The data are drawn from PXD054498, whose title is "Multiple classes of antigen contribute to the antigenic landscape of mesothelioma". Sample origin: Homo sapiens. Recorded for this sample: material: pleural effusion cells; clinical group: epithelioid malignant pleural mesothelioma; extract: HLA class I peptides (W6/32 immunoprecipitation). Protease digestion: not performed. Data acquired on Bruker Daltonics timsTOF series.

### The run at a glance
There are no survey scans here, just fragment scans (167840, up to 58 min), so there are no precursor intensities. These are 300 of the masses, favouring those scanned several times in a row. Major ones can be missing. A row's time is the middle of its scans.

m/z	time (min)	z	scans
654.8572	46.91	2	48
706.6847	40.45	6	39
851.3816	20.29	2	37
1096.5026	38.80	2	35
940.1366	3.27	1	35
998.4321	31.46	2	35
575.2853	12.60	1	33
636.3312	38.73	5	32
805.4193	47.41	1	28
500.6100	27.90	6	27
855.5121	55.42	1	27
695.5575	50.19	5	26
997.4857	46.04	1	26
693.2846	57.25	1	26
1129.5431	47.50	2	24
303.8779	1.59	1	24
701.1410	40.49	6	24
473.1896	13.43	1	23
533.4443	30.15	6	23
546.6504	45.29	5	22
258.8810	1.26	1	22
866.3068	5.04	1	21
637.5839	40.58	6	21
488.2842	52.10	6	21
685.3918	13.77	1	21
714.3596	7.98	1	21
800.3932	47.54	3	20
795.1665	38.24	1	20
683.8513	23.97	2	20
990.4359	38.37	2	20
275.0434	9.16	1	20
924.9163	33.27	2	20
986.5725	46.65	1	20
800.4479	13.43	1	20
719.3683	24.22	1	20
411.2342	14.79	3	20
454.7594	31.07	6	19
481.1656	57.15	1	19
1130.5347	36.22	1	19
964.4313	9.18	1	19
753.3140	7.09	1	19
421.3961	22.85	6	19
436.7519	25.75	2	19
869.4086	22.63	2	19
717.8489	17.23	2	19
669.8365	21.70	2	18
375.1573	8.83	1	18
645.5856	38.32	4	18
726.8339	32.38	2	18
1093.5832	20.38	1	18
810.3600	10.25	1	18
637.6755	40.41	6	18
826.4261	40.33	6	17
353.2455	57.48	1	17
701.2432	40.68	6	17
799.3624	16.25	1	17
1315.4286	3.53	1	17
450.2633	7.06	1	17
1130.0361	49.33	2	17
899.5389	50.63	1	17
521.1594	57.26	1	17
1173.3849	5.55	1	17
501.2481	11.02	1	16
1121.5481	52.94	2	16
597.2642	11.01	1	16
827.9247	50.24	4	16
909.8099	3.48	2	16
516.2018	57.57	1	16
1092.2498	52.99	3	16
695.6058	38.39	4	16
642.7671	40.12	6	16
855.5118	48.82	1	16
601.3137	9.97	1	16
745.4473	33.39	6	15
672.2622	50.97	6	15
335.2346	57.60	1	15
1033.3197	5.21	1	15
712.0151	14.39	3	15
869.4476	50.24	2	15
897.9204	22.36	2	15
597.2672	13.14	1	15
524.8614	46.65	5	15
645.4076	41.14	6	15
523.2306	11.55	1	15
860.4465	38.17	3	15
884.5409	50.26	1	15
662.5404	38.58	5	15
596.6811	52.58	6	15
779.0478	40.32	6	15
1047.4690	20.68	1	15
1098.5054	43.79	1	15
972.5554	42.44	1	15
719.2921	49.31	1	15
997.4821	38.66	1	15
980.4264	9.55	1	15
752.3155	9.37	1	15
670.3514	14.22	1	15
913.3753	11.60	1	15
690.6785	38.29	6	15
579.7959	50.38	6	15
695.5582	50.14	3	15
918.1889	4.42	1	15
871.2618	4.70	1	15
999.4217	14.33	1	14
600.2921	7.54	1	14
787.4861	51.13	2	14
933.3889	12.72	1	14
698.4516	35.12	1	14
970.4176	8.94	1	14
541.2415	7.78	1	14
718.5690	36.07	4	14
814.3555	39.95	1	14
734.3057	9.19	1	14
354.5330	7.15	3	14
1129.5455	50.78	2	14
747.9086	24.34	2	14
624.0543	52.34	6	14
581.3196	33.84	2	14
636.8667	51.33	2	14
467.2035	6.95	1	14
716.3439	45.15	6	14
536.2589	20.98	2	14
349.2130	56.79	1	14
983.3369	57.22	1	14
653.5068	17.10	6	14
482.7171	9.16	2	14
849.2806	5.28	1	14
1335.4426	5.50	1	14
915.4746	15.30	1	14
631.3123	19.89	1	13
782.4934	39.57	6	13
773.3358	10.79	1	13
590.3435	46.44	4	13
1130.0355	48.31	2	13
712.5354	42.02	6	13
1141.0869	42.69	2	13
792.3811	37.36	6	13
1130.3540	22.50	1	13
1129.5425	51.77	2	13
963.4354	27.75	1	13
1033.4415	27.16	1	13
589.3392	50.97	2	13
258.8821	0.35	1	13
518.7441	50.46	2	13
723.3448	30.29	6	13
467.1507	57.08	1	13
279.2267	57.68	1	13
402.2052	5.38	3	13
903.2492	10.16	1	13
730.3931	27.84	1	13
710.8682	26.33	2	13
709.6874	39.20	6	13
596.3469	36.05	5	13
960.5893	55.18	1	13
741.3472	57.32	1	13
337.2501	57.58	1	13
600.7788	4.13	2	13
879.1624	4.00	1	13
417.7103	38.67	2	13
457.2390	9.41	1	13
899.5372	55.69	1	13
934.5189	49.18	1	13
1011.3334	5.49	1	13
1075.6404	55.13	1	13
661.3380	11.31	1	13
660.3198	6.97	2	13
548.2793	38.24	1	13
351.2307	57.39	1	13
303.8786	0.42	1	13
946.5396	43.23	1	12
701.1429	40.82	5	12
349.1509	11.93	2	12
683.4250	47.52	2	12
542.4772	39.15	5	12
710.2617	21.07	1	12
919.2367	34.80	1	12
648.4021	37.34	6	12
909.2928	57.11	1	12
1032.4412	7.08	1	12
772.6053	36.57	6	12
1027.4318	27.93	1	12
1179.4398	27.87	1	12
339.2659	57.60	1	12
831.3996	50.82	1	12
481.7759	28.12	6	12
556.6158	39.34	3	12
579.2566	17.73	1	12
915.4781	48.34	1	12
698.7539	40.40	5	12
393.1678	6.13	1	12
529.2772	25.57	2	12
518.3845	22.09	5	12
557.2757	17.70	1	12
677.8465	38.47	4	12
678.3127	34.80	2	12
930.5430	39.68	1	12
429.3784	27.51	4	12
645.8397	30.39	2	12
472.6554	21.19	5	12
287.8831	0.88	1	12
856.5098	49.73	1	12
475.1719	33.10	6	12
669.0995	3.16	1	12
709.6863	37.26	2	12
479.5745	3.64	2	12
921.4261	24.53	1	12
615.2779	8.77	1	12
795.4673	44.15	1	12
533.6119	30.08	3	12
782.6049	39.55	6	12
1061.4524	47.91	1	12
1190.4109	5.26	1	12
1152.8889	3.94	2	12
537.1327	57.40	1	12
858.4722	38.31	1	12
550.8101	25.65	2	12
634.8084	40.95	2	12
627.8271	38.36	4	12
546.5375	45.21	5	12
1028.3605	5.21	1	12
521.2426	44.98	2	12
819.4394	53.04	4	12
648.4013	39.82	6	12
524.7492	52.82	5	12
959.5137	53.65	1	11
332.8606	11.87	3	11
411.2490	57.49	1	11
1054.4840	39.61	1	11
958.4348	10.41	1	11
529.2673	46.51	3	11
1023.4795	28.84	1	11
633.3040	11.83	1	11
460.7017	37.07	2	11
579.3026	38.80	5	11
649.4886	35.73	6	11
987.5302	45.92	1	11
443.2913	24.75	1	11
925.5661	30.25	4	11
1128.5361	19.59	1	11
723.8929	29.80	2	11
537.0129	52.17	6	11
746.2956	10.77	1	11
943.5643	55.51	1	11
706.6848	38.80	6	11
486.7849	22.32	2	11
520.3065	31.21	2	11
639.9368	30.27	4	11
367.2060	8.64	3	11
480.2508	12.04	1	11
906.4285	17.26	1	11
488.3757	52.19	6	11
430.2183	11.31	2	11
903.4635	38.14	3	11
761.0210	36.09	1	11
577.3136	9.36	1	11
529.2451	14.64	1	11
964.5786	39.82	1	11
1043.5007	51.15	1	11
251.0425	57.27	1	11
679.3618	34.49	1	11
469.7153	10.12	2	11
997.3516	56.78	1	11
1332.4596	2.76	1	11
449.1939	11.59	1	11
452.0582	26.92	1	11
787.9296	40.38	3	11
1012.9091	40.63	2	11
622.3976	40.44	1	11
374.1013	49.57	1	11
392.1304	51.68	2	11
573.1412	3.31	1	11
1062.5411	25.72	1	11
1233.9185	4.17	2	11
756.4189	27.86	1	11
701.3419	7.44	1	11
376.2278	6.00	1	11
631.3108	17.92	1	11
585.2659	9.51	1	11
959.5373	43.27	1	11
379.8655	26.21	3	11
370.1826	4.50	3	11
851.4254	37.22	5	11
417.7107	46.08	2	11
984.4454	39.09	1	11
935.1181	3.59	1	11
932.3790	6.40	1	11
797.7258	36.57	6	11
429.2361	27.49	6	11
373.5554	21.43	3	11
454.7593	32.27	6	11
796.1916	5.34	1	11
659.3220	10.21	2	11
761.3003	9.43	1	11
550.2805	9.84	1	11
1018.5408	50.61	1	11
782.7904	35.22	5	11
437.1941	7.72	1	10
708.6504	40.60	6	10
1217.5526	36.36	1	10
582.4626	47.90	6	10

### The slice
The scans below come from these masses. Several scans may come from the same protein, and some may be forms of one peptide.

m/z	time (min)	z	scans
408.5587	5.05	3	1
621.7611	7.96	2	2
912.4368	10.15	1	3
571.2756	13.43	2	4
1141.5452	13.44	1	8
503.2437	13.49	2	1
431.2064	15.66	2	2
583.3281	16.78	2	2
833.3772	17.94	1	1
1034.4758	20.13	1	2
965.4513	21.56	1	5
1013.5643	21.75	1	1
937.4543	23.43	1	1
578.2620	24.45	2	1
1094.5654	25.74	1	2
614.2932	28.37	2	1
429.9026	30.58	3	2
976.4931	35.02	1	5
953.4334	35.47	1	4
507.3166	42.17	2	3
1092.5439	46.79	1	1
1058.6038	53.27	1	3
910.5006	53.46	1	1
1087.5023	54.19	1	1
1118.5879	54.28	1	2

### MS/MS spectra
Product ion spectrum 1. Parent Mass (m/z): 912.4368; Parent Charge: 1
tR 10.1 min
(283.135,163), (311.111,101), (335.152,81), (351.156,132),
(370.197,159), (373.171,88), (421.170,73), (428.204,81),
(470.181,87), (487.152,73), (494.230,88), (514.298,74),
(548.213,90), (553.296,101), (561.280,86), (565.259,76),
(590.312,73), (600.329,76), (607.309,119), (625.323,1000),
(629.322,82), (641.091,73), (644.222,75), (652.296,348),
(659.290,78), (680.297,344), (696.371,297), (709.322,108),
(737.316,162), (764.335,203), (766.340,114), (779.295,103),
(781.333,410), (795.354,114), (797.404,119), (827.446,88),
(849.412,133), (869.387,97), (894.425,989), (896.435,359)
Shortlist:
* DTAPTGHTL	0.99
From: ATPase GET3 (GET3, O43681)
Peak labels:
(283.135,163) none, (311.111,101) none, (335.152,81) none, (351.156,132) none,
(370.197,159) y3, (373.171,88) none, (421.170,73) none, (428.204,81) none,
(470.181,87) none, (487.152,73) none, (494.230,88) internal PTGHT, (514.298,74) none,
(548.213,90) none, (553.296,101) none, (561.280,86) none, (565.259,76) none,
(590.312,73) none, (600.329,76) none, (607.309,119) y6-H2O, (625.323,1000) y6,
(629.322,82) none, (641.091,73) none, (644.222,75) none, (652.296,348) a7,
(659.290,78) none, (680.297,344) b7, (696.371,297) y7, (709.322,108) none,
(737.316,162) none, (764.335,203) none, (766.340,114) none, (779.295,103) none,
(781.333,410) b8, (795.354,114) none, (797.404,119) y8, (827.446,88) none,
(849.412,133) none, (869.387,97) none, (894.425,989) prec-H2O, (896.435,359) none

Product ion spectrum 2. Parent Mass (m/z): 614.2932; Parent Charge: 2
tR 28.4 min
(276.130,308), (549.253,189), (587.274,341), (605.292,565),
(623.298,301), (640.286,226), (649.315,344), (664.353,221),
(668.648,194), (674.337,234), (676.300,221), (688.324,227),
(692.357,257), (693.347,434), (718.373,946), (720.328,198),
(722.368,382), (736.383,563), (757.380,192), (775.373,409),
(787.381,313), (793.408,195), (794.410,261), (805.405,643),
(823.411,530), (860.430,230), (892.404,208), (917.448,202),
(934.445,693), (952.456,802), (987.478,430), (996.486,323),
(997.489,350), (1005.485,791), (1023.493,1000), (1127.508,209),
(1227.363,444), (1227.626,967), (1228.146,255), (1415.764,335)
Shortlist:
* ETTKYLSEAW	0.99
From: Cyclic AMP-responsive element-binding protein 3-like protein 1 (CREB3L1, Q96BA8)
Peak labels:
(276.130,308) y2, (549.253,189) none, (587.274,341) y5-H2O, (605.292,565) y5,
(623.298,301) b5, (640.286,226) none, (649.315,344) none, (664.353,221) none,
(668.648,194) none, (674.337,234) none, (676.300,221) none, (688.324,227) none,
(692.357,257) none, (693.347,434) none, (718.373,946) b6-H2O, (720.328,198) none,
(722.368,382) none, (736.383,563) b6, (757.380,192) none, (775.373,409) none,
(787.381,313) none, (793.408,195) none, (794.410,261) none, (805.405,643) b7-H2O,
(823.411,530) b7, (860.430,230) none, (892.404,208) none, (917.448,202) none,
(934.445,693) b8-H2O, (952.456,802) b8, (987.478,430) none, (996.486,323) none,
(997.489,350) y8, (1005.485,791) b9-H2O, (1023.493,1000) b9, (1127.508,209) none,
(1227.363,444) none, (1227.626,967) none, (1228.146,255) none, (1415.764,335) none

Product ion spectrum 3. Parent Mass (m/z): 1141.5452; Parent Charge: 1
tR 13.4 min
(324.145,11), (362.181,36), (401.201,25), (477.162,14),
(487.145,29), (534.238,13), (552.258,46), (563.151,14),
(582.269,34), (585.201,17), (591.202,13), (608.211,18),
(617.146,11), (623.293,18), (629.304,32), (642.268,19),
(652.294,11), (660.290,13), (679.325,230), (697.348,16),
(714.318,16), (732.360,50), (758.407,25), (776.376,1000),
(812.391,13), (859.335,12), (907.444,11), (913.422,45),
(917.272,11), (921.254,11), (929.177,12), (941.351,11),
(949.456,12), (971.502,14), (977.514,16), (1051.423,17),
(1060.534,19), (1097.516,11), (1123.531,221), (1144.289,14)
Shortlist:
* EVHPPPTTTY	0.99
From: GPI-anchor transamidase component PIGT (PIGT, Q969N2)
Peak labels:
(324.145,11) none, (362.181,36) none, (401.201,25) internal PTTT, (477.162,14) none,
(487.145,29) none, (534.238,13) none, (552.258,46) none, (563.151,14) none,
(582.269,34) y5, (585.201,17) none, (591.202,13) none, (608.211,18) none,
(617.146,11) none, (623.293,18) none, (629.304,32) none, (642.268,19) none,
(652.294,11) none, (660.290,13) none, (679.325,230) y6, (697.348,16) none,
(714.318,16) none, (732.360,50) none, (758.407,25) none, (776.376,1000) y7,
(812.391,13) none, (859.335,12) none, (907.444,11) none, (913.422,45) y8,
(917.272,11) none, (921.254,11) none, (929.177,12) none, (941.351,11) none,
(949.456,12) none, (971.502,14) none, (977.514,16) none, (1051.423,17) none,
(1060.534,19) none, (1097.516,11) none, (1123.531,221) prec-H2O, (1144.289,14) none

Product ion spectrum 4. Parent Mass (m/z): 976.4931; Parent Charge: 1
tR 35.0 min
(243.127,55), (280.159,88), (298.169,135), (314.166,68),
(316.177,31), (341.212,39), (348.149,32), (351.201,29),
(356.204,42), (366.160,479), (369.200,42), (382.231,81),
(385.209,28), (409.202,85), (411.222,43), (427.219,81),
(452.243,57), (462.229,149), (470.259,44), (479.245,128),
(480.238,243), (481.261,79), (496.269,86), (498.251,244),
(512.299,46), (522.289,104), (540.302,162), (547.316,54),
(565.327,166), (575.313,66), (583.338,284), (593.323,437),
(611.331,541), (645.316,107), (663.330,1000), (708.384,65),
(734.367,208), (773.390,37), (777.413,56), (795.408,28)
Shortlist:
* ELAPSLPSY	0.99
From: COMM domain-containing protein 2 (COMMD2, Q86X83)
Peak labels:
(243.127,55) b2, (280.159,88) internal PSL-H2O, (298.169,135) internal PSL, (314.166,68) b3,
(316.177,31) none, (341.212,39) none, (348.149,32) y3-H2O, (351.201,29) none,
(356.204,42) none, (366.160,479) y3, (369.200,42) none, (382.231,81) none,
(385.209,28) internal SLPS, (409.202,85) none, (411.222,43) b4, (427.219,81) none,
(452.243,57) none, (462.229,149) none, (470.259,44) a5, (479.245,128) y4,
(480.238,243) b5-H2O, (481.261,79) none, (496.269,86) none, (498.251,244) b5,
(512.299,46) none, (522.289,104) none, (540.302,162) none, (547.316,54) none,
(565.327,166) none, (575.313,66) none, (583.338,284) a6, (593.323,437) b6-H2O,
(611.331,541) b6, (645.316,107) y6-H2O, (663.330,1000) y6, (708.384,65) b7,
(734.367,208) y7, (773.390,37) none, (777.413,56) b8-H2O, (795.408,28) b8

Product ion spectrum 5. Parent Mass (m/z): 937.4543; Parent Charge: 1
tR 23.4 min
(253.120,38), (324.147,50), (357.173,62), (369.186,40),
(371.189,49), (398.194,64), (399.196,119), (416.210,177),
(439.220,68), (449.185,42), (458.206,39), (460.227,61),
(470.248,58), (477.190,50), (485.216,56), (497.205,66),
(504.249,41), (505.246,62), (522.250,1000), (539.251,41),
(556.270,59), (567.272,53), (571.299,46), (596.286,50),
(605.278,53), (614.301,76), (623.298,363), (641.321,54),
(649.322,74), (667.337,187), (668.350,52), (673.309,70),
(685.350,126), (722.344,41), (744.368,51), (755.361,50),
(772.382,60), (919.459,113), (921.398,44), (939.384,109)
Shortlist:
* NTVTPTASF	0.98
From: GPI-anchor transamidase component PIGT (PIGT, Q969N2)
Peak labels:
(253.120,38) y2, (324.147,50) y3, (357.173,62) internal PTAS, (369.186,40) none,
(371.189,49) internal TPTA, (398.194,64) b4-H2O, (399.196,119) b4-NH3, (416.210,177) b4,
(439.220,68) none, (449.185,42) none, (458.206,39) none, (460.227,61) none,
(470.248,58) none, (477.190,50) none, (485.216,56) none, (497.205,66) none,
(504.249,41) y5-H2O, (505.246,62) none, (522.250,1000) y5, (539.251,41) none,
(556.270,59) none, (567.272,53) none, (571.299,46) none, (596.286,50) b6-H2O,
(605.278,53) y6-H2O, (614.301,76) b6, (623.298,363) y6, (641.321,54) none,
(649.322,74) none, (667.337,187) b7-H2O, (668.350,52) b7-NH3, (673.309,70) none,
(685.350,126) b7, (722.344,41) y7, (744.368,51) none, (755.361,50) b8-NH3,
(772.382,60) b8, (919.459,113) prec-H2O, (921.398,44) none, (939.384,109) none

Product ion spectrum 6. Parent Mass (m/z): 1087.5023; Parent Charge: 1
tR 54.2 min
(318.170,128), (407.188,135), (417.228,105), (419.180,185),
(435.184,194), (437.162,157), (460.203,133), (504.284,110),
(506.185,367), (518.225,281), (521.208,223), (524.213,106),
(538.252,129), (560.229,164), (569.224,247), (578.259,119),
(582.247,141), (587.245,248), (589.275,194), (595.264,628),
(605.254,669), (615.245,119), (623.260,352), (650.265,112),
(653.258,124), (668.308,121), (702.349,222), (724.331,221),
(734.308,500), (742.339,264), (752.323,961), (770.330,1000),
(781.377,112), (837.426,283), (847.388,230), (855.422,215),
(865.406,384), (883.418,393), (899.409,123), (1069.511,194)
Shortlist:
* STYDGVFIW	0.99
From: TNF receptor-associated factor 2 (TRAF2, Q12933)
Peak labels:
(318.170,128) y2, (407.188,135) none, (417.228,105) none, (419.180,185) none,
(435.184,194) internal YDGV, (437.162,157) internal TYDG, (460.203,133) none, (504.284,110) none,
(506.185,367) b5-H2O, (518.225,281) none, (521.208,223) none, (524.213,106) b5,
(538.252,129) none, (560.229,164) none, (569.224,247) none, (578.259,119) none,
(582.247,141) none, (587.245,248) none, (589.275,194) none, (595.264,628) a6,
(605.254,669) b6-H2O, (615.245,119) none, (623.260,352) b6, (650.265,112) none,
(653.258,124) none, (668.308,121) none, (702.349,222) none, (724.331,221) none,
(734.308,500) none, (742.339,264) a7, (752.323,961) b7-H2O, (770.330,1000) b7,
(781.377,112) none, (837.426,283) none, (847.388,230) none, (855.422,215) a8,
(865.406,384) b8-H2O, (883.418,393) b8, (899.409,123) y7, (1069.511,194) prec-H2O

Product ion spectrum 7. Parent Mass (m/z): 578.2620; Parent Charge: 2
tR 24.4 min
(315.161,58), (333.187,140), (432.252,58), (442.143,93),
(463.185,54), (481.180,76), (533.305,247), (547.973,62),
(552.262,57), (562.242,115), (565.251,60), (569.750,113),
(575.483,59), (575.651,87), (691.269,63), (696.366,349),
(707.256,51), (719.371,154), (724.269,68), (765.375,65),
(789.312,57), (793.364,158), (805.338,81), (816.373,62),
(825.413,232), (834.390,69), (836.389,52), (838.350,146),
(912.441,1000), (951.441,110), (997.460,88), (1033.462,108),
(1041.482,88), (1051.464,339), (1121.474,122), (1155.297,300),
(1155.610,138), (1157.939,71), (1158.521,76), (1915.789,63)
Shortlist:
* NESEYTVKW	0.99
From: Disintegrin and metalloproteinase domain-containing protein 17 (ADAM17, P78536)
Peak labels:
(315.161,58) none, (333.187,140) y2, (432.252,58) y3, (442.143,93) b4-H2O,
(463.185,54) none, (481.180,76) none, (533.305,247) y4, (547.973,62) none,
(552.262,57) none, (562.242,115) none, (565.251,60) none, (569.750,113) prec-NH3++,
(575.483,59) none, (575.651,87) none, (691.269,63) none, (696.366,349) y5,
(707.256,51) b6-NH3, (719.371,154) none, (724.269,68) b6, (765.375,65) none,
(789.312,57) none, (793.364,158) none, (805.338,81) b7-H2O, (816.373,62) none,
(825.413,232) y6, (834.390,69) none, (836.389,52) none, (838.350,146) none,
(912.441,1000) y7, (951.441,110) b8, (997.460,88) none, (1033.462,108) none,
(1041.482,88) y8, (1051.464,339) none, (1121.474,122) none, (1155.297,300) none,
(1155.610,138) none, (1157.939,71) none, (1158.521,76) none, (1915.789,63) none

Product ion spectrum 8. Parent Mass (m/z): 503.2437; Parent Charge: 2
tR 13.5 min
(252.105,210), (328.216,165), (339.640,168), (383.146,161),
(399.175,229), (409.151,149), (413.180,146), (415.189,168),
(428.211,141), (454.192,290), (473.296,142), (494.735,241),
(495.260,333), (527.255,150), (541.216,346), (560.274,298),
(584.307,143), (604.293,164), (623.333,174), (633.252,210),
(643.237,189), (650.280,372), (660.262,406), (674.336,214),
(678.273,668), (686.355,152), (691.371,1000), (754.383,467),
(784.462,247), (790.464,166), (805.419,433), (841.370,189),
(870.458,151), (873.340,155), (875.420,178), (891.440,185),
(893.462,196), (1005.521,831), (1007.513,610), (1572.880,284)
Shortlist:
* NHMASHPVL	0.99
From: Sorting nexin-18 (SNX18, Q96RF0)
Peak labels:
(252.105,210) b2, (328.216,165) y3, (339.640,168) b6++, (383.146,161) b3,
(399.175,229) none, (409.151,149) none, (413.180,146) none, (415.189,168) none,
(428.211,141) none, (454.192,290) b4, (473.296,142) none, (494.735,241) prec-NH3++,
(495.260,333) none, (527.255,150) none, (541.216,346) b5, (560.274,298) none,
(584.307,143) none, (604.293,164) none, (623.333,174) y6, (633.252,210) none,
(643.237,189) none, (650.280,372) a6, (660.262,406) b6-H2O, (674.336,214) none,
(678.273,668) b6, (686.355,152) none, (691.371,1000) none, (754.383,467) y7,
(784.462,247) none, (790.464,166) none, (805.419,433) none, (841.370,189) none,
(870.458,151) none, (873.340,155) none, (875.420,178) none, (891.440,185) y8,
(893.462,196) none, (1005.521,831) none, (1007.513,610) none, (1572.880,284) none

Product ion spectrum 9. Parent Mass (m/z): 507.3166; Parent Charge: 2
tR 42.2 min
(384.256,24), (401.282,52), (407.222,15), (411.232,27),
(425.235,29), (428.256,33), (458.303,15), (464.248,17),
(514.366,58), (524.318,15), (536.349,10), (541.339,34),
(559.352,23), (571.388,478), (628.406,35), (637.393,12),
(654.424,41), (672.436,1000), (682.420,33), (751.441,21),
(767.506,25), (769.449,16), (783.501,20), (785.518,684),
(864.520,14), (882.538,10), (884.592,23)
Shortlist:
* EVITGIRII	0.99
From: ATP-binding cassette sub-family C member 4 (ABCC4, O15439)
Peak labels:
(384.256,24) y3-NH3, (401.282,52) y3, (407.222,15) none, (411.232,27) none,
(425.235,29) b4-H2O, (428.256,33) internal TGIR, (458.303,15) none, (464.248,17) none,
(514.366,58) y4, (524.318,15) none, (536.349,10) none, (541.339,34) none,
(559.352,23) none, (571.388,478) y5, (628.406,35) none, (637.393,12) none,
(654.424,41) y6-H2O, (672.436,1000) y6, (682.420,33) none, (751.441,21) b7-H2O,
(767.506,25) y7-H2O, (769.449,16) b7, (783.501,20) none, (785.518,684) y7,
(864.520,14) b8-H2O, (882.538,10) b8, (884.592,23) y8

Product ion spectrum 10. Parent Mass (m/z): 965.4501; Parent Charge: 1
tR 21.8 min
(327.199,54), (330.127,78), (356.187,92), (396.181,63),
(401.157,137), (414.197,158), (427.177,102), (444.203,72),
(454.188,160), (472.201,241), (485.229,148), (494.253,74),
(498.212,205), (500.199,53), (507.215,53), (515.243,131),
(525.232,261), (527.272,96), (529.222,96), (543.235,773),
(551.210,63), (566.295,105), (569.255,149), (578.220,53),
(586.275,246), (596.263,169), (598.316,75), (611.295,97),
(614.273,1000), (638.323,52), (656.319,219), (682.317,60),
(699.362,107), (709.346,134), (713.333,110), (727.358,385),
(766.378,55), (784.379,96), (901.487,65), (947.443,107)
Shortlist:
* EEAAAAAIGY	0.99
From: NAD-dependent protein deacetylase sirtuin-1 (SIRT1, Q96EB6)
Peak labels:
(327.199,54) internal AAAI, (330.127,78) b3, (356.187,92) none, (396.181,63) none,
(401.157,137) b4, (414.197,158) none, (427.177,102) none, (444.203,72) a5,
(454.188,160) b5-H2O, (472.201,241) b5, (485.229,148) none, (494.253,74) y5,
(498.212,205) none, (500.199,53) none, (507.215,53) none, (515.243,131) a6,
(525.232,261) b6-H2O, (527.272,96) none, (529.222,96) none, (543.235,773) b6,
(551.210,63) none, (566.295,105) none, (569.255,149) none, (578.220,53) none,
(586.275,246) a7, (596.263,169) b7-H2O, (598.316,75) none, (611.295,97) none,
(614.273,1000) b7, (638.323,52) none, (656.319,219) none, (682.317,60) none,
(699.362,107) a8, (709.346,134) b8-H2O, (713.333,110) none, (727.358,385) b8,
(766.378,55) b9-H2O, (784.379,96) b9, (901.487,65) none, (947.443,107) prec-H2O

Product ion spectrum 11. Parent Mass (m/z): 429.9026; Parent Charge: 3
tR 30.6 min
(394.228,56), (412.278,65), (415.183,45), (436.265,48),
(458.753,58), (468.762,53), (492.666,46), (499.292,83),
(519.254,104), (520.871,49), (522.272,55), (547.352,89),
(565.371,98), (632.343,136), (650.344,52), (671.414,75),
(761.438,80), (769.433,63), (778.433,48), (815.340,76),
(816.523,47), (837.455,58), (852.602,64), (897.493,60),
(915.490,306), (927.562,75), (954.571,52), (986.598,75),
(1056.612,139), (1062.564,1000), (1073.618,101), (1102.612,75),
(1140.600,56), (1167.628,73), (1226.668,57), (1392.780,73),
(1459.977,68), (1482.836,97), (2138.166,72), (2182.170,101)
Shortlist: no peptide assigned

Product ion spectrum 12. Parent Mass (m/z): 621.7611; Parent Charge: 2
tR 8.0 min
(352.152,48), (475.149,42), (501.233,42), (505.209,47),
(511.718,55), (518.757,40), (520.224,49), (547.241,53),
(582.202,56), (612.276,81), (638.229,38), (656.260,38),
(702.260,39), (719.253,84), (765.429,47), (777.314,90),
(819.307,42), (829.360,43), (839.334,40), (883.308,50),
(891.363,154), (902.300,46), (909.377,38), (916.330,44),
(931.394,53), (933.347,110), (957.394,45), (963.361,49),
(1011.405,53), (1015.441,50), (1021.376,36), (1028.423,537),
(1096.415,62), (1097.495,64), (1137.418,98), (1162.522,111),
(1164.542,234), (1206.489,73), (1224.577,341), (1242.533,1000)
Shortlist:
* DVHNCSYNYK	0.99
From: AN1-type zinc finger protein 6 (ZFAND6, Q6FIF0)
Peak labels:
(352.152,48) none, (475.149,42) none, (501.233,42) none, (505.209,47) none,
(511.718,55) none, (518.757,40) none, (520.224,49) none, (547.241,53) none,
(582.202,56) none, (612.276,81) none, (638.229,38) b6-H2O, (656.260,38) none,
(702.260,39) none, (719.253,84) none, (765.429,47) none, (777.314,90) y6,
(819.307,42) b7, (829.360,43) none, (839.334,40) none, (883.308,50) none,
(891.363,154) y7, (902.300,46) none, (909.377,38) none, (916.330,44) b8-NH3,
(931.394,53) none, (933.347,110) b8, (957.394,45) none, (963.361,49) none,
(1011.405,53) y8-NH3, (1015.441,50) none, (1021.376,36) none, (1028.423,537) y8,
(1096.415,62) b9, (1097.495,64) none, (1137.418,98) none, (1162.522,111) none,
(1164.542,234) none, (1206.489,73) none, (1224.577,341) none, (1242.533,1000) prec

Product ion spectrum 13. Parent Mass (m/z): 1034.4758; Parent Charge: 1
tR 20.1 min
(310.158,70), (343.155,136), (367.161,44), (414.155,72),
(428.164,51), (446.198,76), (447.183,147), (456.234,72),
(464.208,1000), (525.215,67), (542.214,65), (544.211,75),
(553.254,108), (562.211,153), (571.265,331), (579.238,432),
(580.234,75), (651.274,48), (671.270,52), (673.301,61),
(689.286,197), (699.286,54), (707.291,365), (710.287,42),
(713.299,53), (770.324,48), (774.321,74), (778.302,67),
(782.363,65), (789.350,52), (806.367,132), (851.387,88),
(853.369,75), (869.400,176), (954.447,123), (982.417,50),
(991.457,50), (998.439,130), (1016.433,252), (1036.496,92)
Shortlist:
* EVVQDPNSF	0.99
From: Protein Bop (RTL10, Q7L3V2)
Peak labels:
(310.158,70) none, (343.155,136) internal VQD, (367.161,44) y3, (414.155,72) internal DPNS,
(428.164,51) none, (446.198,76) y4-H2O, (447.183,147) y4-NH3, (456.234,72) b4,
(464.208,1000) y4, (525.215,67) none, (542.214,65) none, (544.211,75) none,
(553.254,108) b5-H2O, (562.211,153) y5-NH3, (571.265,331) b5, (579.238,432) y5,
(580.234,75) y5 M+1, (651.274,48) b6-NH3, (671.270,52) none, (673.301,61) none,
(689.286,197) y6-H2O, (699.286,54) none, (707.291,365) y6, (710.287,42) none,
(713.299,53) none, (770.324,48) none, (774.321,74) none, (778.302,67) none,
(782.363,65) b7, (789.350,52) y7-NH3, (806.367,132) y7, (851.387,88) b8-H2O,
(853.369,75) none, (869.400,176) b8, (954.447,123) none, (982.417,50) none,
(991.457,50) none, (998.439,130) none, (1016.433,252) prec-H2O, (1036.496,92) none

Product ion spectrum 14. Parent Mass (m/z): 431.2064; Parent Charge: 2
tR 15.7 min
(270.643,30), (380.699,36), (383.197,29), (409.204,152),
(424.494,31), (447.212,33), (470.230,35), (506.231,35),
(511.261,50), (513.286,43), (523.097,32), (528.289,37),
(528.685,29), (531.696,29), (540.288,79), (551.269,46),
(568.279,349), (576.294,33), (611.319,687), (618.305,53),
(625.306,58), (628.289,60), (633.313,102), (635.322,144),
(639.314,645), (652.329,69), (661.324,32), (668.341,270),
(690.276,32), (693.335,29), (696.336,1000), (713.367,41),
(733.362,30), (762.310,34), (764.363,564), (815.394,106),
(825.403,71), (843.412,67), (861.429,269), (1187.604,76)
Shortlist:
* PERAGGAGF	0.90
From: NAD-dependent protein deacetylase sirtuin-1 (SIRT1, Q96EB6)
Peak labels:
(270.643,30) none, (380.699,36) none, (383.197,29) b3, (409.204,152) none,
(424.494,31) none, (447.212,33) none, (470.230,35) none, (506.231,35) none,
(511.261,50) b5, (513.286,43) none, (523.097,32) none, (528.289,37) none,
(528.685,29) none, (531.696,29) none, (540.288,79) a6, (551.269,46) none,
(568.279,349) b6, (576.294,33) none, (611.319,687) a7, (618.305,53) none,
(625.306,58) none, (628.289,60) none, (633.313,102) none, (635.322,144) y7,
(639.314,645) b7, (652.329,69) none, (661.324,32) none, (668.341,270) a8,
(690.276,32) none, (693.335,29) none, (696.336,1000) b8, (713.367,41) none,
(733.362,30) none, (762.310,34) none, (764.363,564) y8, (815.394,106) none,
(825.403,71) none, (843.412,67) none, (861.429,269) none, (1187.604,76) none

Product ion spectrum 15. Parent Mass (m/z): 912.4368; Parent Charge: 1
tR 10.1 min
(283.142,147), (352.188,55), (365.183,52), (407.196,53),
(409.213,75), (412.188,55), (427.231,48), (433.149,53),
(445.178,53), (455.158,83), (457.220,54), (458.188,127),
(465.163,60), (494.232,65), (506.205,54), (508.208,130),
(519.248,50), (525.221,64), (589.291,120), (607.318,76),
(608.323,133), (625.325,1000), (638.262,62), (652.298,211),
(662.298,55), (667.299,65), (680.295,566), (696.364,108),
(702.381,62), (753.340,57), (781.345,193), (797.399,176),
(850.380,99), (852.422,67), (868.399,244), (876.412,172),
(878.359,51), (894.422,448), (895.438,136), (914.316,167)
The same precursor as scan 1 and at about the same time. Recurring here: scan 1's b7, b8, y6, y7 and y8.
Shortlist:
* DTAPTGHTL	0.99
From: ATPase GET3 (GET3, O43681)
Peak labels:
(283.142,147) none, (352.188,55) none, (365.183,52) none, (407.196,53) none,
(409.213,75) y4-H2O, (412.188,55) none, (427.231,48) y4, (433.149,53) none,
(445.178,53) none, (455.158,83) none, (457.220,54) none, (458.188,127) none,
(465.163,60) none, (494.232,65) internal PTGHT, (506.205,54) none, (508.208,130) none,
(519.248,50) none, (525.221,64) b6-H2O, (589.291,120) none, (607.318,76) y6-H2O,
(608.323,133) none, (625.325,1000) y6, (638.262,62) none, (652.298,211) a7,
(662.298,55) none, (667.299,65) none, (680.295,566) b7, (696.364,108) y7,
(702.381,62) none, (753.340,57) a8, (781.345,193) b8, (797.399,176) y8,
(850.380,99) none, (852.422,67) none, (868.399,244) none, (876.412,172) none,
(878.359,51) none, (894.422,448) prec-H2O, (895.438,136) prec-H2O M+1, (914.316,167) none

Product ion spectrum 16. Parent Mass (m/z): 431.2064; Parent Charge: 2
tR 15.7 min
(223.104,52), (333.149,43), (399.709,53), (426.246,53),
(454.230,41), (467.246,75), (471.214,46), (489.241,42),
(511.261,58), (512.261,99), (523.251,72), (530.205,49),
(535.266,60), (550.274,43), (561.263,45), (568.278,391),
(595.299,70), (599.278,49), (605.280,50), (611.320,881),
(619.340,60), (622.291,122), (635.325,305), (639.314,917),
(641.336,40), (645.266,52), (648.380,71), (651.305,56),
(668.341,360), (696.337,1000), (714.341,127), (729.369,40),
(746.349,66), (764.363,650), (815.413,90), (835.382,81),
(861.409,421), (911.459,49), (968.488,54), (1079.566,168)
Same precursor as scan 14 and at about the same time. Shared peaks include scan 14's b5, b6, b7, b8, y7 and y8.
Shortlist:
* PERAGGAGF	0.90
From: NAD-dependent protein deacetylase sirtuin-1 (SIRT1, Q96EB6)
Peak labels:
(223.104,52) y2, (333.149,43) y4-H2O, (399.709,53) none, (426.246,53) a4,
(454.230,41) b4, (467.246,75) none, (471.214,46) none, (489.241,42) none,
(511.261,58) b5, (512.261,99) none, (523.251,72) none, (530.205,49) none,
(535.266,60) none, (550.274,43) b6-H2O, (561.263,45) none, (568.278,391) b6,
(595.299,70) none, (599.278,49) none, (605.280,50) none, (611.320,881) a7,
(619.340,60) none, (622.291,122) b7-NH3, (635.325,305) y7, (639.314,917) b7,
(641.336,40) none, (645.266,52) none, (648.380,71) none, (651.305,56) none,
(668.341,360) a8, (696.337,1000) b8, (714.341,127) none, (729.369,40) none,
(746.349,66) y8-H2O, (764.363,650) y8, (815.413,90) none, (835.382,81) none,
(861.409,421) prec, (911.459,49) none, (968.488,54) none, (1079.566,168) none

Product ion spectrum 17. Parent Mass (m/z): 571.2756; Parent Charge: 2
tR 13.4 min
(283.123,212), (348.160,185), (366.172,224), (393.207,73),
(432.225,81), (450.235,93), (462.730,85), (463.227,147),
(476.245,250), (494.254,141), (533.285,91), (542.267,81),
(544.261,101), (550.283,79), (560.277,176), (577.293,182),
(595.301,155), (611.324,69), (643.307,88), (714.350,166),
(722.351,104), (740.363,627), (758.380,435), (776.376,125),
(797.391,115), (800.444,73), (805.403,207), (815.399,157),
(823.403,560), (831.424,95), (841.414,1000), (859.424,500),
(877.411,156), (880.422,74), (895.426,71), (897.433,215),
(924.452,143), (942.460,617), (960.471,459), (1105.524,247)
Shortlist:
* EVHPPPTTTY	0.99
From: GPI-anchor transamidase component PIGT (PIGT, Q969N2)
Peak labels:
(283.123,212) y2, (348.160,185) b3-H2O, (366.172,224) b3, (393.207,73) internal PPPT,
(432.225,81) none, (450.235,93) none, (462.730,85) none, (463.227,147) b4,
(476.245,250) none, (494.254,141) internal PPPTT, (533.285,91) none, (542.267,81) b5-H2O,
(544.261,101) none, (550.283,79) none, (560.277,176) b5, (577.293,182) none,
(595.301,155) internal PPPTTT, (611.324,69) none, (643.307,88) none, (714.350,166) none,
(722.351,104) none, (740.363,627) b7-H2O, (758.380,435) b7, (776.376,125) y7,
(797.391,115) none, (800.444,73) none, (805.403,207) none, (815.399,157) none,
(823.403,560) none, (831.424,95) a8, (841.414,1000) b8-H2O, (859.424,500) b8,
(877.411,156) none, (880.422,74) none, (895.426,71) y8-H2O, (897.433,215) none,
(924.452,143) none, (942.460,617) b9-H2O, (960.471,459) b9, (1105.524,247) none

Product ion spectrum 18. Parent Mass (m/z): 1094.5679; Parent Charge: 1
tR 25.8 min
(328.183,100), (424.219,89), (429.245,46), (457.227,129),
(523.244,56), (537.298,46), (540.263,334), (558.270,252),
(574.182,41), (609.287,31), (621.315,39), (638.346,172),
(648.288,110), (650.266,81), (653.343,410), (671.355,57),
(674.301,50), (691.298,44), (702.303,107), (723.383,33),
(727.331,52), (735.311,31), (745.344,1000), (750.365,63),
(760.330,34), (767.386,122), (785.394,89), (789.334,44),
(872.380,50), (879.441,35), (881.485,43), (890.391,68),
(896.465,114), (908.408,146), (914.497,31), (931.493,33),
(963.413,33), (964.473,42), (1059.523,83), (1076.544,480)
Shortlist:
* DVIETINKY	0.99
From: 1-phosphatidylinositol 4,5-bisphosphate phosphodiesterase eta-2 (PLCH2, O75038)
Peak labels:
(328.183,100) b3, (424.219,89) y3, (429.245,46) none, (457.227,129) b4,
(523.244,56) none, (537.298,46) y4, (540.263,334) b5-H2O, (558.270,252) b5,
(574.182,41) none, (609.287,31) none, (621.315,39) y5-NH3, (638.346,172) y5,
(648.288,110) none, (650.266,81) none, (653.343,410) b6-H2O, (671.355,57) b6,
(674.301,50) none, (691.298,44) none, (702.303,107) none, (723.383,33) none,
(727.331,52) none, (735.311,31) none, (745.344,1000) none, (750.365,63) y6-NH3,
(760.330,34) none, (767.386,122) y6, (785.394,89) b7, (789.334,44) none,
(872.380,50) none, (879.441,35) none, (881.485,43) none, (890.391,68) none,
(896.465,114) b8-NH3, (908.408,146) none, (914.497,31) none, (931.493,33) none,
(963.413,33) none, (964.473,42) none, (1059.523,83) none, (1076.544,480) prec-H2O
Probably mixed in: GEYPPGTSTW, charge 1, m/z 1094.48; its peaks: 648.288 is y6, 702.303 is b7, 745.344 is y7, 789.334 is b8, 890.391 is b9, 908.408 is y8

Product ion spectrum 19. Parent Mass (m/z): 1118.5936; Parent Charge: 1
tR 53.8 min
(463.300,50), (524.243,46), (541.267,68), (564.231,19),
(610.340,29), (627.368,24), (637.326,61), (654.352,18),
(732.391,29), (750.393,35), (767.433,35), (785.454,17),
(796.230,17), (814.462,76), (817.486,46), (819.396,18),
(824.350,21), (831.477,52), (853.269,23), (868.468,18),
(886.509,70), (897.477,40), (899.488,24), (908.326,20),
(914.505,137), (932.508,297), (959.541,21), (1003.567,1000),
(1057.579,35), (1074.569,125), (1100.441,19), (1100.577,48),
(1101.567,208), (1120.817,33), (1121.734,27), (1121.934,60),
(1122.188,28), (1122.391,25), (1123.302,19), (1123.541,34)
Shortlist:
* DTAPRILFW	0.99
From: V-type proton ATPase subunit S1 (ATP6AP1, Q15904)
Peak labels:
(463.300,50) none, (524.243,46) b5-NH3, (541.267,68) b5, (564.231,19) none,
(610.340,29) none, (627.368,24) none, (637.326,61) b6-NH3, (654.352,18) b6,
(732.391,29) none, (750.393,35) none, (767.433,35) b7, (785.454,17) none,
(796.230,17) none, (814.462,76) y6-NH3, (817.486,46) none, (819.396,18) none,
(824.350,21) none, (831.477,52) y6, (853.269,23) none, (868.468,18) none,
(886.509,70) a8, (897.477,40) b8-NH3, (899.488,24) none, (908.326,20) none,
(914.505,137) b8, (932.508,297) none, (959.541,21) none, (1003.567,1000) y8,
(1057.579,35) none, (1074.569,125) none, (1100.441,19) none, (1100.577,48) prec-H2O,
(1101.567,208) prec-NH3, (1120.817,33) none, (1121.734,27) none, (1121.934,60) none,
(1122.188,28) none, (1122.391,25) none, (1123.302,19) none, (1123.541,34) none

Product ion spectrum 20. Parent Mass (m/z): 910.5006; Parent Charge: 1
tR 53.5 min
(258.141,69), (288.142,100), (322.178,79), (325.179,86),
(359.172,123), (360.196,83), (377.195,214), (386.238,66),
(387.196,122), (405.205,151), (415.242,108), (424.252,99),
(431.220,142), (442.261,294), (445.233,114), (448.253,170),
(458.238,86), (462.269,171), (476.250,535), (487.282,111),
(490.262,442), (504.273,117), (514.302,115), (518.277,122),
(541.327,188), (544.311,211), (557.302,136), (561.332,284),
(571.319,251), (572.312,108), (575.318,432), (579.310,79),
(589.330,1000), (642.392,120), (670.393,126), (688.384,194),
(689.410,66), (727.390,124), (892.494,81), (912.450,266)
Shortlist:
* IAFTGVVGF	0.90
* FAIKEVGF	0.10
From: Neutral amino acid uniporter 4 (SLC36A4, Q6YBV0)
Peak labels under the best match:
(258.141,69) internal TGV, (288.142,100) none, (322.178,79) none, (325.179,86) none,
(359.172,123) none, (360.196,83) none, (377.195,214) none, (386.238,66) none,
(387.196,122) none, (405.205,151) internal FTGV, (415.242,108) none, (424.252,99) none,
(431.220,142) none, (442.261,294) none, (445.233,114) none, (448.253,170) none,
(458.238,86) none, (462.269,171) a5, (476.250,535) none, (487.282,111) none,
(490.262,442) b5, (504.273,117) none, (514.302,115) none, (518.277,122) none,
(541.327,188) none, (544.311,211) none, (557.302,136) none, (561.332,284) a6,
(571.319,251) b6-H2O, (572.312,108) none, (575.318,432) none, (579.310,79) y6,
(589.330,1000) b6, (642.392,120) none, (670.393,126) b7-H2O, (688.384,194) none,
(689.410,66) none, (727.390,124) none, (892.494,81) prec-H2O, (912.450,266) none

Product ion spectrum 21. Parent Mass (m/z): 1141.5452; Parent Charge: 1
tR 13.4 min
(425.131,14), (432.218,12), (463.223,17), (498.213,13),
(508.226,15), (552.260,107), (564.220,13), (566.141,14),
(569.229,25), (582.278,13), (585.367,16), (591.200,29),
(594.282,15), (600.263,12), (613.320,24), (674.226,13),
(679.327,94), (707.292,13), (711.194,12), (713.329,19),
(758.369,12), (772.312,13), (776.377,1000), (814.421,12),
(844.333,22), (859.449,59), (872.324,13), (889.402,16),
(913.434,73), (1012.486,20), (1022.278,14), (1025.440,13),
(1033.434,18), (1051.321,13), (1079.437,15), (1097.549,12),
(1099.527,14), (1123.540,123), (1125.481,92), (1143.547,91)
The same precursor as scan 3 and at about the same time. The peaks in common include that scan's y5, y6, y7 and y8.
Shortlist:
* EVHPPPTTTY	0.99
From: GPI-anchor transamidase component PIGT (PIGT, Q969N2)
Peak labels:
(425.131,14) none, (432.218,12) none, (463.223,17) b4, (498.213,13) none,
(508.226,15) none, (552.260,107) none, (564.220,13) none, (566.141,14) none,
(569.229,25) none, (582.278,13) y5, (585.367,16) none, (591.200,29) none,
(594.282,15) none, (600.263,12) none, (613.320,24) none, (674.226,13) none,
(679.327,94) y6, (707.292,13) none, (711.194,12) none, (713.329,19) none,
(758.369,12) b7, (772.312,13) none, (776.377,1000) y7, (814.421,12) none,
(844.333,22) none, (859.449,59) b8, (872.324,13) none, (889.402,16) none,
(913.434,73) y8, (1012.486,20) y9, (1022.278,14) none, (1025.440,13) none,
(1033.434,18) none, (1051.321,13) none, (1079.437,15) none, (1097.549,12) none,
(1099.527,14) none, (1123.540,123) prec-H2O, (1125.481,92) none, (1143.547,91) none

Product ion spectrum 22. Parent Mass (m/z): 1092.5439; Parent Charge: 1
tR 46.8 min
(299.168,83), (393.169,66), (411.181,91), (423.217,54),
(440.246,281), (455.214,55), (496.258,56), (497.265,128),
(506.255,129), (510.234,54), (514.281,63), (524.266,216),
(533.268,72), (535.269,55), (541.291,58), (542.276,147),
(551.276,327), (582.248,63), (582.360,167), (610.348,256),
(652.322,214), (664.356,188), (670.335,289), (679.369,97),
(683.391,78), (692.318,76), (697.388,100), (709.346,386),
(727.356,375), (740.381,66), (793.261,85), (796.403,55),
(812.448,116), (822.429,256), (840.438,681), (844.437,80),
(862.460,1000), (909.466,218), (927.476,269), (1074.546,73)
Shortlist:
* ETPTLQGLSF	0.99
From: ATP-binding cassette sub-family C member 4 (ABCC4, O15439)
Peak labels:
(299.168,83) internal LQG, (393.169,66) none, (411.181,91) none, (423.217,54) y4,
(440.246,281) internal PTLQ, (455.214,55) none, (496.258,56) none, (497.265,128) internal PTLQG,
(506.255,129) none, (510.234,54) none, (514.281,63) a5, (524.266,216) b5-H2O,
(533.268,72) y5-H2O, (535.269,55) none, (541.291,58) none, (542.276,147) b5,
(551.276,327) y5, (582.248,63) none, (582.360,167) none, (610.348,256) internal PTLQGL,
(652.322,214) b6-H2O, (664.356,188) y6, (670.335,289) b6, (679.369,97) none,
(683.391,78) none, (692.318,76) none, (697.388,100) none, (709.346,386) b7-H2O,
(727.356,375) b7, (740.381,66) none, (793.261,85) none, (796.403,55) none,
(812.448,116) a8, (822.429,256) b8-H2O, (840.438,681) b8, (844.437,80) none,
(862.460,1000) y8, (909.466,218) b9-H2O, (927.476,269) b9, (1074.546,73) prec-H2O

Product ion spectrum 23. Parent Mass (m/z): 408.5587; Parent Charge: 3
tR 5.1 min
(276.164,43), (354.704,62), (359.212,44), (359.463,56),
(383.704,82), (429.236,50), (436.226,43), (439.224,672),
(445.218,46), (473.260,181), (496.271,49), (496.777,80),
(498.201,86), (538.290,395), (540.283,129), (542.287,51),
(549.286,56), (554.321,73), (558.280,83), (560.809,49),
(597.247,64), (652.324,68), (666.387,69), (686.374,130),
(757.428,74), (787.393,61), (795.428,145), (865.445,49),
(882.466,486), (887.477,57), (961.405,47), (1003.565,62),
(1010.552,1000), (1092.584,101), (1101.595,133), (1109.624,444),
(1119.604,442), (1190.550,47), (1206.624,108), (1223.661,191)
Shortlist:
* NVKSEKVYTR	0.99
From: Flotillin-1 (FLOT1, O75955)
Peak labels:
(276.164,43) y2, (354.704,62) none, (359.212,44) none, (359.463,56) none,
(383.704,82) none, (429.236,50) b4, (436.226,43) none, (439.224,672) y3,
(445.218,46) none, (473.260,181) internal KSEK, (496.271,49) none, (496.777,80) y8-H2O++,
(498.201,86) none, (538.290,395) y4, (540.283,129) none, (542.287,51) none,
(549.286,56) none, (554.321,73) none, (558.280,83) b5, (560.809,49) none,
(597.247,64) none, (652.324,68) none, (666.387,69) y5, (686.374,130) b6,
(757.428,74) none, (787.393,61) none, (795.428,145) y6, (865.445,49) y7-NH3,
(882.466,486) y7, (887.477,57) none, (961.405,47) none, (1003.565,62) none,
(1010.552,1000) y8, (1092.584,101) y9-NH3, (1101.595,133) none, (1109.624,444) y9,
(1119.604,442) none, (1190.550,47) none, (1206.624,108) none, (1223.661,191) prec

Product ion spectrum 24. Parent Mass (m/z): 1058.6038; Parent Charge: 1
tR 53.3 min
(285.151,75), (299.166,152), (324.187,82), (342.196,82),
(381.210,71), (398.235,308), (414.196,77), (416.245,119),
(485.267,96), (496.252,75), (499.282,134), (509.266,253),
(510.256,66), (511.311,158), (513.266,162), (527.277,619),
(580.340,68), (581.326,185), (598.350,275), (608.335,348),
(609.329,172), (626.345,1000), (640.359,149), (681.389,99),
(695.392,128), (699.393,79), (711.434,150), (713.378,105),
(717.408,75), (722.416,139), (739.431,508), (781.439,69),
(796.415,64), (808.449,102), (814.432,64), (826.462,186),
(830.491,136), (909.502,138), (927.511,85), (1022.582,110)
Shortlist:
* EVIGQVLSTL	0.99
From: V-type proton ATPase subunit S1 (ATP6AP1, Q15904)
Peak labels:
(285.151,75) internal GQV, (299.166,152) internal IGQ, (324.187,82) none, (342.196,82) b3,
(381.210,71) none, (398.235,308) internal VIGQ, (414.196,77) none, (416.245,119) none,
(485.267,96) none, (496.252,75) none, (499.282,134) a5, (509.266,253) b5-H2O,
(510.256,66) b5-NH3, (511.311,158) none, (513.266,162) none, (527.277,619) b5,
(580.340,68) none, (581.326,185) none, (598.350,275) a6, (608.335,348) b6-H2O,
(609.329,172) b6-H2O M+1, (626.345,1000) b6, (640.359,149) none, (681.389,99) none,
(695.392,128) none, (699.393,79) y7-H2O, (711.434,150) a7, (713.378,105) none,
(717.408,75) y7, (722.416,139) none, (739.431,508) b7, (781.439,69) none,
(796.415,64) none, (808.449,102) b8-H2O, (814.432,64) none, (826.462,186) b8,
(830.491,136) y8, (909.502,138) b9-H2O, (927.511,85) b9, (1022.582,110) none

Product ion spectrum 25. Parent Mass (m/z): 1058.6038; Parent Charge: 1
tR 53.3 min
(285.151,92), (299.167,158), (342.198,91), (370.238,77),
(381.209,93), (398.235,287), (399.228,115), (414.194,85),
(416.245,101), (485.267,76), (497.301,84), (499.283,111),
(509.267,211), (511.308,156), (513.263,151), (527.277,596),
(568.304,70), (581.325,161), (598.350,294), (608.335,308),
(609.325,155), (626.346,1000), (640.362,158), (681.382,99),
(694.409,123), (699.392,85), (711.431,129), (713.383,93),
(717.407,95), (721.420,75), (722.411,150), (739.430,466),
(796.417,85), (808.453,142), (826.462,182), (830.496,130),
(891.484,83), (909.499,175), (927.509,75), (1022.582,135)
The same precursor as scan 24 and at about the same time. The peaks in common include scan 24's b3, b5, b6, b7, b8, b9, y7 and y8.
Shortlist:
* EVIGQVLSTL	0.99
From: V-type proton ATPase subunit S1 (ATP6AP1, Q15904)
Peak labels:
(285.151,92) internal GQV, (299.167,158) internal IGQ, (342.198,91) b3, (370.238,77) none,
(381.209,93) none, (398.235,287) internal VIGQ, (399.228,115) b4, (414.194,85) none,
(416.245,101) none, (485.267,76) none, (497.301,84) none, (499.283,111) a5,
(509.267,211) b5-H2O, (511.308,156) none, (513.263,151) none, (527.277,596) b5,
(568.304,70) none, (581.325,161) none, (598.350,294) a6, (608.335,308) b6-H2O,
(609.325,155) b6-NH3, (626.346,1000) b6, (640.362,158) none, (681.382,99) none,
(694.409,123) none, (699.392,85) y7-H2O, (711.431,129) a7, (713.383,93) none,
(717.407,95) y7, (721.420,75) b7-H2O, (722.411,150) b7-NH3, (739.430,466) b7,
(796.417,85) none, (808.453,142) b8-H2O, (826.462,182) b8, (830.496,130) y8,
(891.484,83) none, (909.499,175) b9-H2O, (927.509,75) b9, (1022.582,135) none

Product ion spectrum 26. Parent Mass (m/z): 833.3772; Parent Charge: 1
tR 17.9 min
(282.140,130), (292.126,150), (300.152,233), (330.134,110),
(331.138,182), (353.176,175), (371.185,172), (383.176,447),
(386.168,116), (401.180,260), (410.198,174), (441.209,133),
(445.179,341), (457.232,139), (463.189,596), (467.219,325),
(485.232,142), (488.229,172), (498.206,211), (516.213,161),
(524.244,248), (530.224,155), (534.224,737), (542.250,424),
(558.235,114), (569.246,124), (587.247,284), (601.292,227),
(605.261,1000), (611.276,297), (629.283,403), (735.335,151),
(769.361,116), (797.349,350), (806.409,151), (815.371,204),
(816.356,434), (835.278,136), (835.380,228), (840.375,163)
Shortlist:
* EVAAGGGSW	0.99
From: Microtubule-associated protein 1S (MAP1S, Q66K74)
Peak labels:
(282.140,130) none, (292.126,150) y2, (300.152,233) b3, (330.134,110) none,
(331.138,182) y3-H2O, (353.176,175) b4-H2O, (371.185,172) b4, (383.176,447) none,
(386.168,116) none, (401.180,260) none, (410.198,174) b5-H2O, (441.209,133) none,
(445.179,341) y5-H2O, (457.232,139) a6, (463.189,596) y5, (467.219,325) b6-H2O,
(485.232,142) b6, (488.229,172) none, (498.206,211) none, (516.213,161) y6-H2O,
(524.244,248) b7-H2O, (530.224,155) none, (534.224,737) y6, (542.250,424) b7,
(558.235,114) none, (569.246,124) none, (587.247,284) y7-H2O, (601.292,227) a8,
(605.261,1000) y7, (611.276,297) b8-H2O, (629.283,403) b8, (735.335,151) none,
(769.361,116) none, (797.349,350) none, (806.409,151) none, (815.371,204) none,
(816.356,434) none, (835.278,136) none, (835.380,228) none, (840.375,163) none

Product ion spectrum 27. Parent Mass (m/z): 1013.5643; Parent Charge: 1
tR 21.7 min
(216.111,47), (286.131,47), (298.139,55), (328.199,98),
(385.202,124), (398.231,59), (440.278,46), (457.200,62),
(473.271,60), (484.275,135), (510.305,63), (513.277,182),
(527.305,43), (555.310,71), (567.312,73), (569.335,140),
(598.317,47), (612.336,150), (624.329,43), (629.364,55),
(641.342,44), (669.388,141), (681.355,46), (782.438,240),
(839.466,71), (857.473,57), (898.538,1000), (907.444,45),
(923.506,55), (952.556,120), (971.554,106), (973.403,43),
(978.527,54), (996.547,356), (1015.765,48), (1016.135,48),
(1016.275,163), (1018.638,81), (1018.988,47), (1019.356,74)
Shortlist:
* DVAVVAGGLGR	0.99
From: V-type proton ATPase subunit S1 (ATP6AP1, Q15904)
Peak labels:
(216.111,47) none, (286.131,47) b3, (298.139,55) none, (328.199,98) none,
(385.202,124) b4, (398.231,59) none, (440.278,46) none, (457.200,62) none,
(473.271,60) none, (484.275,135) b5, (510.305,63) none, (513.277,182) y6-NH3,
(527.305,43) none, (555.310,71) b6, (567.312,73) none, (569.335,140) none,
(598.317,47) none, (612.336,150) b7, (624.329,43) none, (629.364,55) y7,
(641.342,44) none, (669.388,141) none, (681.355,46) none, (782.438,240) b9,
(839.466,71) b10, (857.473,57) none, (898.538,1000) y10, (907.444,45) none,
(923.506,55) none, (952.556,120) none, (971.554,106) none, (973.403,43) none,
(978.527,54) none, (996.547,356) prec-NH3, (1015.765,48) none, (1016.135,48) none,
(1016.275,163) none, (1018.638,81) none, (1018.988,47) none, (1019.356,74) none

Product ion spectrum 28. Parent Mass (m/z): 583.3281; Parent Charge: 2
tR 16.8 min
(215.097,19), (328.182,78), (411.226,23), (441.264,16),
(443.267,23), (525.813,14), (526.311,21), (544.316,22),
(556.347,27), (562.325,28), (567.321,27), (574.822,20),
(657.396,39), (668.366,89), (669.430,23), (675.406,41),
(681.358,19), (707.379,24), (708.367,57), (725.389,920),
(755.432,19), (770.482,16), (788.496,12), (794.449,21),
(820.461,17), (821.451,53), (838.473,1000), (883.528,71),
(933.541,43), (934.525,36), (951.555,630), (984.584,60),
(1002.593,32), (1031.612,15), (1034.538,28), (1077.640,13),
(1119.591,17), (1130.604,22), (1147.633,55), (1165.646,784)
Shortlist:
* DVILGTRKTY	0.99
From: GPI-anchor transamidase component PIGT (PIGT, Q969N2)
Peak labels:
(215.097,19) b2, (328.182,78) b3, (411.226,23) y3, (441.264,16) b4,
(443.267,23) internal GTRK, (525.813,14) y9++, (526.311,21) none, (544.316,22) none,
(556.347,27) none, (562.325,28) none, (567.321,27) y4, (574.822,20) prec-NH3++,
(657.396,39) none, (668.366,89) y5, (669.430,23) none, (675.406,41) none,
(681.358,19) none, (707.379,24) y6-H2O, (708.367,57) y6-NH3, (725.389,920) y6,
(755.432,19) b7, (770.482,16) none, (788.496,12) none, (794.449,21) none,
(820.461,17) y7-H2O, (821.451,53) y7-NH3, (838.473,1000) y7, (883.528,71) b8,
(933.541,43) y8-H2O, (934.525,36) y8-NH3, (951.555,630) y8, (984.584,60) b9,
(1002.593,32) none, (1031.612,15) none, (1034.538,28) none, (1077.640,13) none,
(1119.591,17) none, (1130.604,22) none, (1147.633,55) none, (1165.646,784) prec

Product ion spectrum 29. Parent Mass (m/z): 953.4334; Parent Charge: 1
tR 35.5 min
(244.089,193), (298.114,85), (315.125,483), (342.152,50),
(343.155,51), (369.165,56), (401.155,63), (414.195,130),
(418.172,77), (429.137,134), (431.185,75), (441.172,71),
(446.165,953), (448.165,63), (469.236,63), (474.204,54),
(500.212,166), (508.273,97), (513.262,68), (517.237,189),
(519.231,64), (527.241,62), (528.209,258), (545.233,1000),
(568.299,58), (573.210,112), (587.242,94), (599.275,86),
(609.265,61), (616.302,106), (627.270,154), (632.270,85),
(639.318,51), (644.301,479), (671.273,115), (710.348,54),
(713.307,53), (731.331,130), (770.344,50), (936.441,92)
Shortlist:
* NEAMVVSGF	0.99
From: Flotillin-1 (FLOT1, O75955)
Peak labels:
(244.089,193) b2, (298.114,85) none, (315.125,483) b3, (342.152,50) none,
(343.155,51) none, (369.165,56) none, (401.155,63) none, (414.195,130) none,
(418.172,77) a4, (429.137,134) b4-NH3, (431.185,75) internal EAMV, (441.172,71) none,
(446.165,953) b4, (448.165,63) none, (469.236,63) none, (474.204,54) none,
(500.212,166) none, (508.273,97) y5, (513.262,68) none, (517.237,189) a5,
(519.231,64) none, (527.241,62) none, (528.209,258) b5-NH3, (545.233,1000) b5,
(568.299,58) none, (573.210,112) none, (587.242,94) none, (599.275,86) none,
(609.265,61) none, (616.302,106) a6, (627.270,154) b6-NH3, (632.270,85) none,
(639.318,51) y6, (644.301,479) b6, (671.273,115) none, (710.348,54) y7,
(713.307,53) none, (731.331,130) b7, (770.344,50) b8-H2O, (936.441,92) none

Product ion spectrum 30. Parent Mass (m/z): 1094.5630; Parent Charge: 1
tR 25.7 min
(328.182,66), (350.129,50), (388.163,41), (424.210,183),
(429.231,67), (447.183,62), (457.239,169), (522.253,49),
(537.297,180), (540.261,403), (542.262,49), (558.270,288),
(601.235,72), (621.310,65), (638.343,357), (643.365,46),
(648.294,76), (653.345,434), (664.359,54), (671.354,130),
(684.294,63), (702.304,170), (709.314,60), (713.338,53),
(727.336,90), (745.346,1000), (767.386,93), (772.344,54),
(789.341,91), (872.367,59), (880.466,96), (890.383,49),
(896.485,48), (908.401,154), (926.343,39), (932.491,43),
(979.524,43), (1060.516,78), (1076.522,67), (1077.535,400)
Same precursor as scan 18 and at about the same time. The peaks in common include that scan's b3, b5, b6, y3, y4, y5 and y6.
Shortlist:
* DVIETINKY	0.99
From: 1-phosphatidylinositol 4,5-bisphosphate phosphodiesterase eta-2 (PLCH2, O75038)
Peak labels:
(328.182,66) b3, (350.129,50) none, (388.163,41) none, (424.210,183) y3,
(429.231,67) none, (447.183,62) none, (457.239,169) none, (522.253,49) none,
(537.297,180) y4, (540.261,403) b5-H2O, (542.262,49) none, (558.270,288) b5,
(601.235,72) none, (621.310,65) y5-NH3, (638.343,357) y5, (643.365,46) a6,
(648.294,76) none, (653.345,434) b6-H2O, (664.359,54) none, (671.354,130) b6,
(684.294,63) none, (702.304,170) none, (709.314,60) none, (713.338,53) none,
(727.336,90) none, (745.346,1000) none, (767.386,93) y6, (772.344,54) none,
(789.341,91) none, (872.367,59) none, (880.466,96) y7, (890.383,49) none,
(896.485,48) none, (908.401,154) none, (926.343,39) none, (932.491,43) none,
(979.524,43) y8, (1060.516,78) none, (1076.522,67) none, (1077.535,400) prec-NH3
Probably mixed in: GEYPPGTSTW, charge 1, m/z 1094.48; its peaks: 350.129 is b3, 447.183 is b4, 648.294 is y6, 702.304 is b7, 745.346 is y7, 789.341 is b8, 890.383 is b9, 908.401 is y8

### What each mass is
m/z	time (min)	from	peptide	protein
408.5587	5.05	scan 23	NVKSEKVYTR	FLOT1
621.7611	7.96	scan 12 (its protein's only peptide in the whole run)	DVHNCSYNYK	ZFAND6 (rests on one peptide)
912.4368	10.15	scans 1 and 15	DTAPTGHTL	GET3
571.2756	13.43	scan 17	EVHPPPTTTY	PIGT
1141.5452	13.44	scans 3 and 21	EVHPPPTTTY	PIGT
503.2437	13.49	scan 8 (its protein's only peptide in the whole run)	NHMASHPVL	SNX18 (rests on one peptide)
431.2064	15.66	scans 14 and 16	PERAGGAGF	SIRT1
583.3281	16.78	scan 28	DVILGTRKTY	PIGT
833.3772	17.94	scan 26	EVAAGGGSW	MAP1S
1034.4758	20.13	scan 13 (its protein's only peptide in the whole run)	EVVQDPNSF	RTL10 (rests on one peptide)
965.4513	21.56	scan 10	EEAAAAAIGY	SIRT1
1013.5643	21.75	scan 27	DVAVVAGGLGR	ATP6AP1
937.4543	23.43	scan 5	NTVTPTASF	PIGT
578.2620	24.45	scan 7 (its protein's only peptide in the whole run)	NESEYTVKW	ADAM17 (rests on one peptide)
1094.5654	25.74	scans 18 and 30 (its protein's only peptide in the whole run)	DVIETINKY	PLCH2 (rests on one peptide)
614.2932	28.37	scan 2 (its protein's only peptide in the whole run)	ETTKYLSEAW	CREB3L1 (rests on one peptide)
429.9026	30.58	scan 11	unlabelled	-
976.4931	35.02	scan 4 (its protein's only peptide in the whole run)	ELAPSLPSY	COMMD2 (rests on one peptide)
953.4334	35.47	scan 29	NEAMVVSGF	FLOT1
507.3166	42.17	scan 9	EVITGIRII	ABCC4
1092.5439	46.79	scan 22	ETPTLQGLSF	ABCC4
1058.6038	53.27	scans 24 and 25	EVIGQVLSTL	ATP6AP1
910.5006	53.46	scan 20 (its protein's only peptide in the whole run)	IAFTGVVGF	SLC36A4 (rests on one peptide)
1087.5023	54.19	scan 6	STYDGVFIW	TRAF2
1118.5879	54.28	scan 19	DTAPRILFW	ATP6AP1

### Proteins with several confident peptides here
- Scans 3, 5, 17, 21 and 28: 3 peptides of GPI-anchor transamidase component PIGT (PIGT, Q969N2). These scans cover residues 149-157, 295-304 and 306-315 of its 578 residues.
- Scans 9 and 22: 2 peptides of ATP-binding cassette sub-family C member 4 (ABCC4, O15439). These scans cover residues 278-286 and 424-433 of its 1325 residues.
- Scans 10, 14 and 16: 2 peptides of NAD-dependent protein deacetylase sirtuin-1 (SIRT1, Q96EB6). These scans cover residues 133-142 and 709-717 of its 747 residues.
- Scans 19, 24, 25 and 27: 3 peptides of V-type proton ATPase subunit S1 (ATP6AP1, Q15904). These scans cover residues 201-210, 232-242 and 262-270 of its 470 residues.
- Scans 23 and 29: 2 peptides of Flotillin-1 (FLOT1, O75955). These scans cover residues 8-16 and 49-58 of its 427 residues.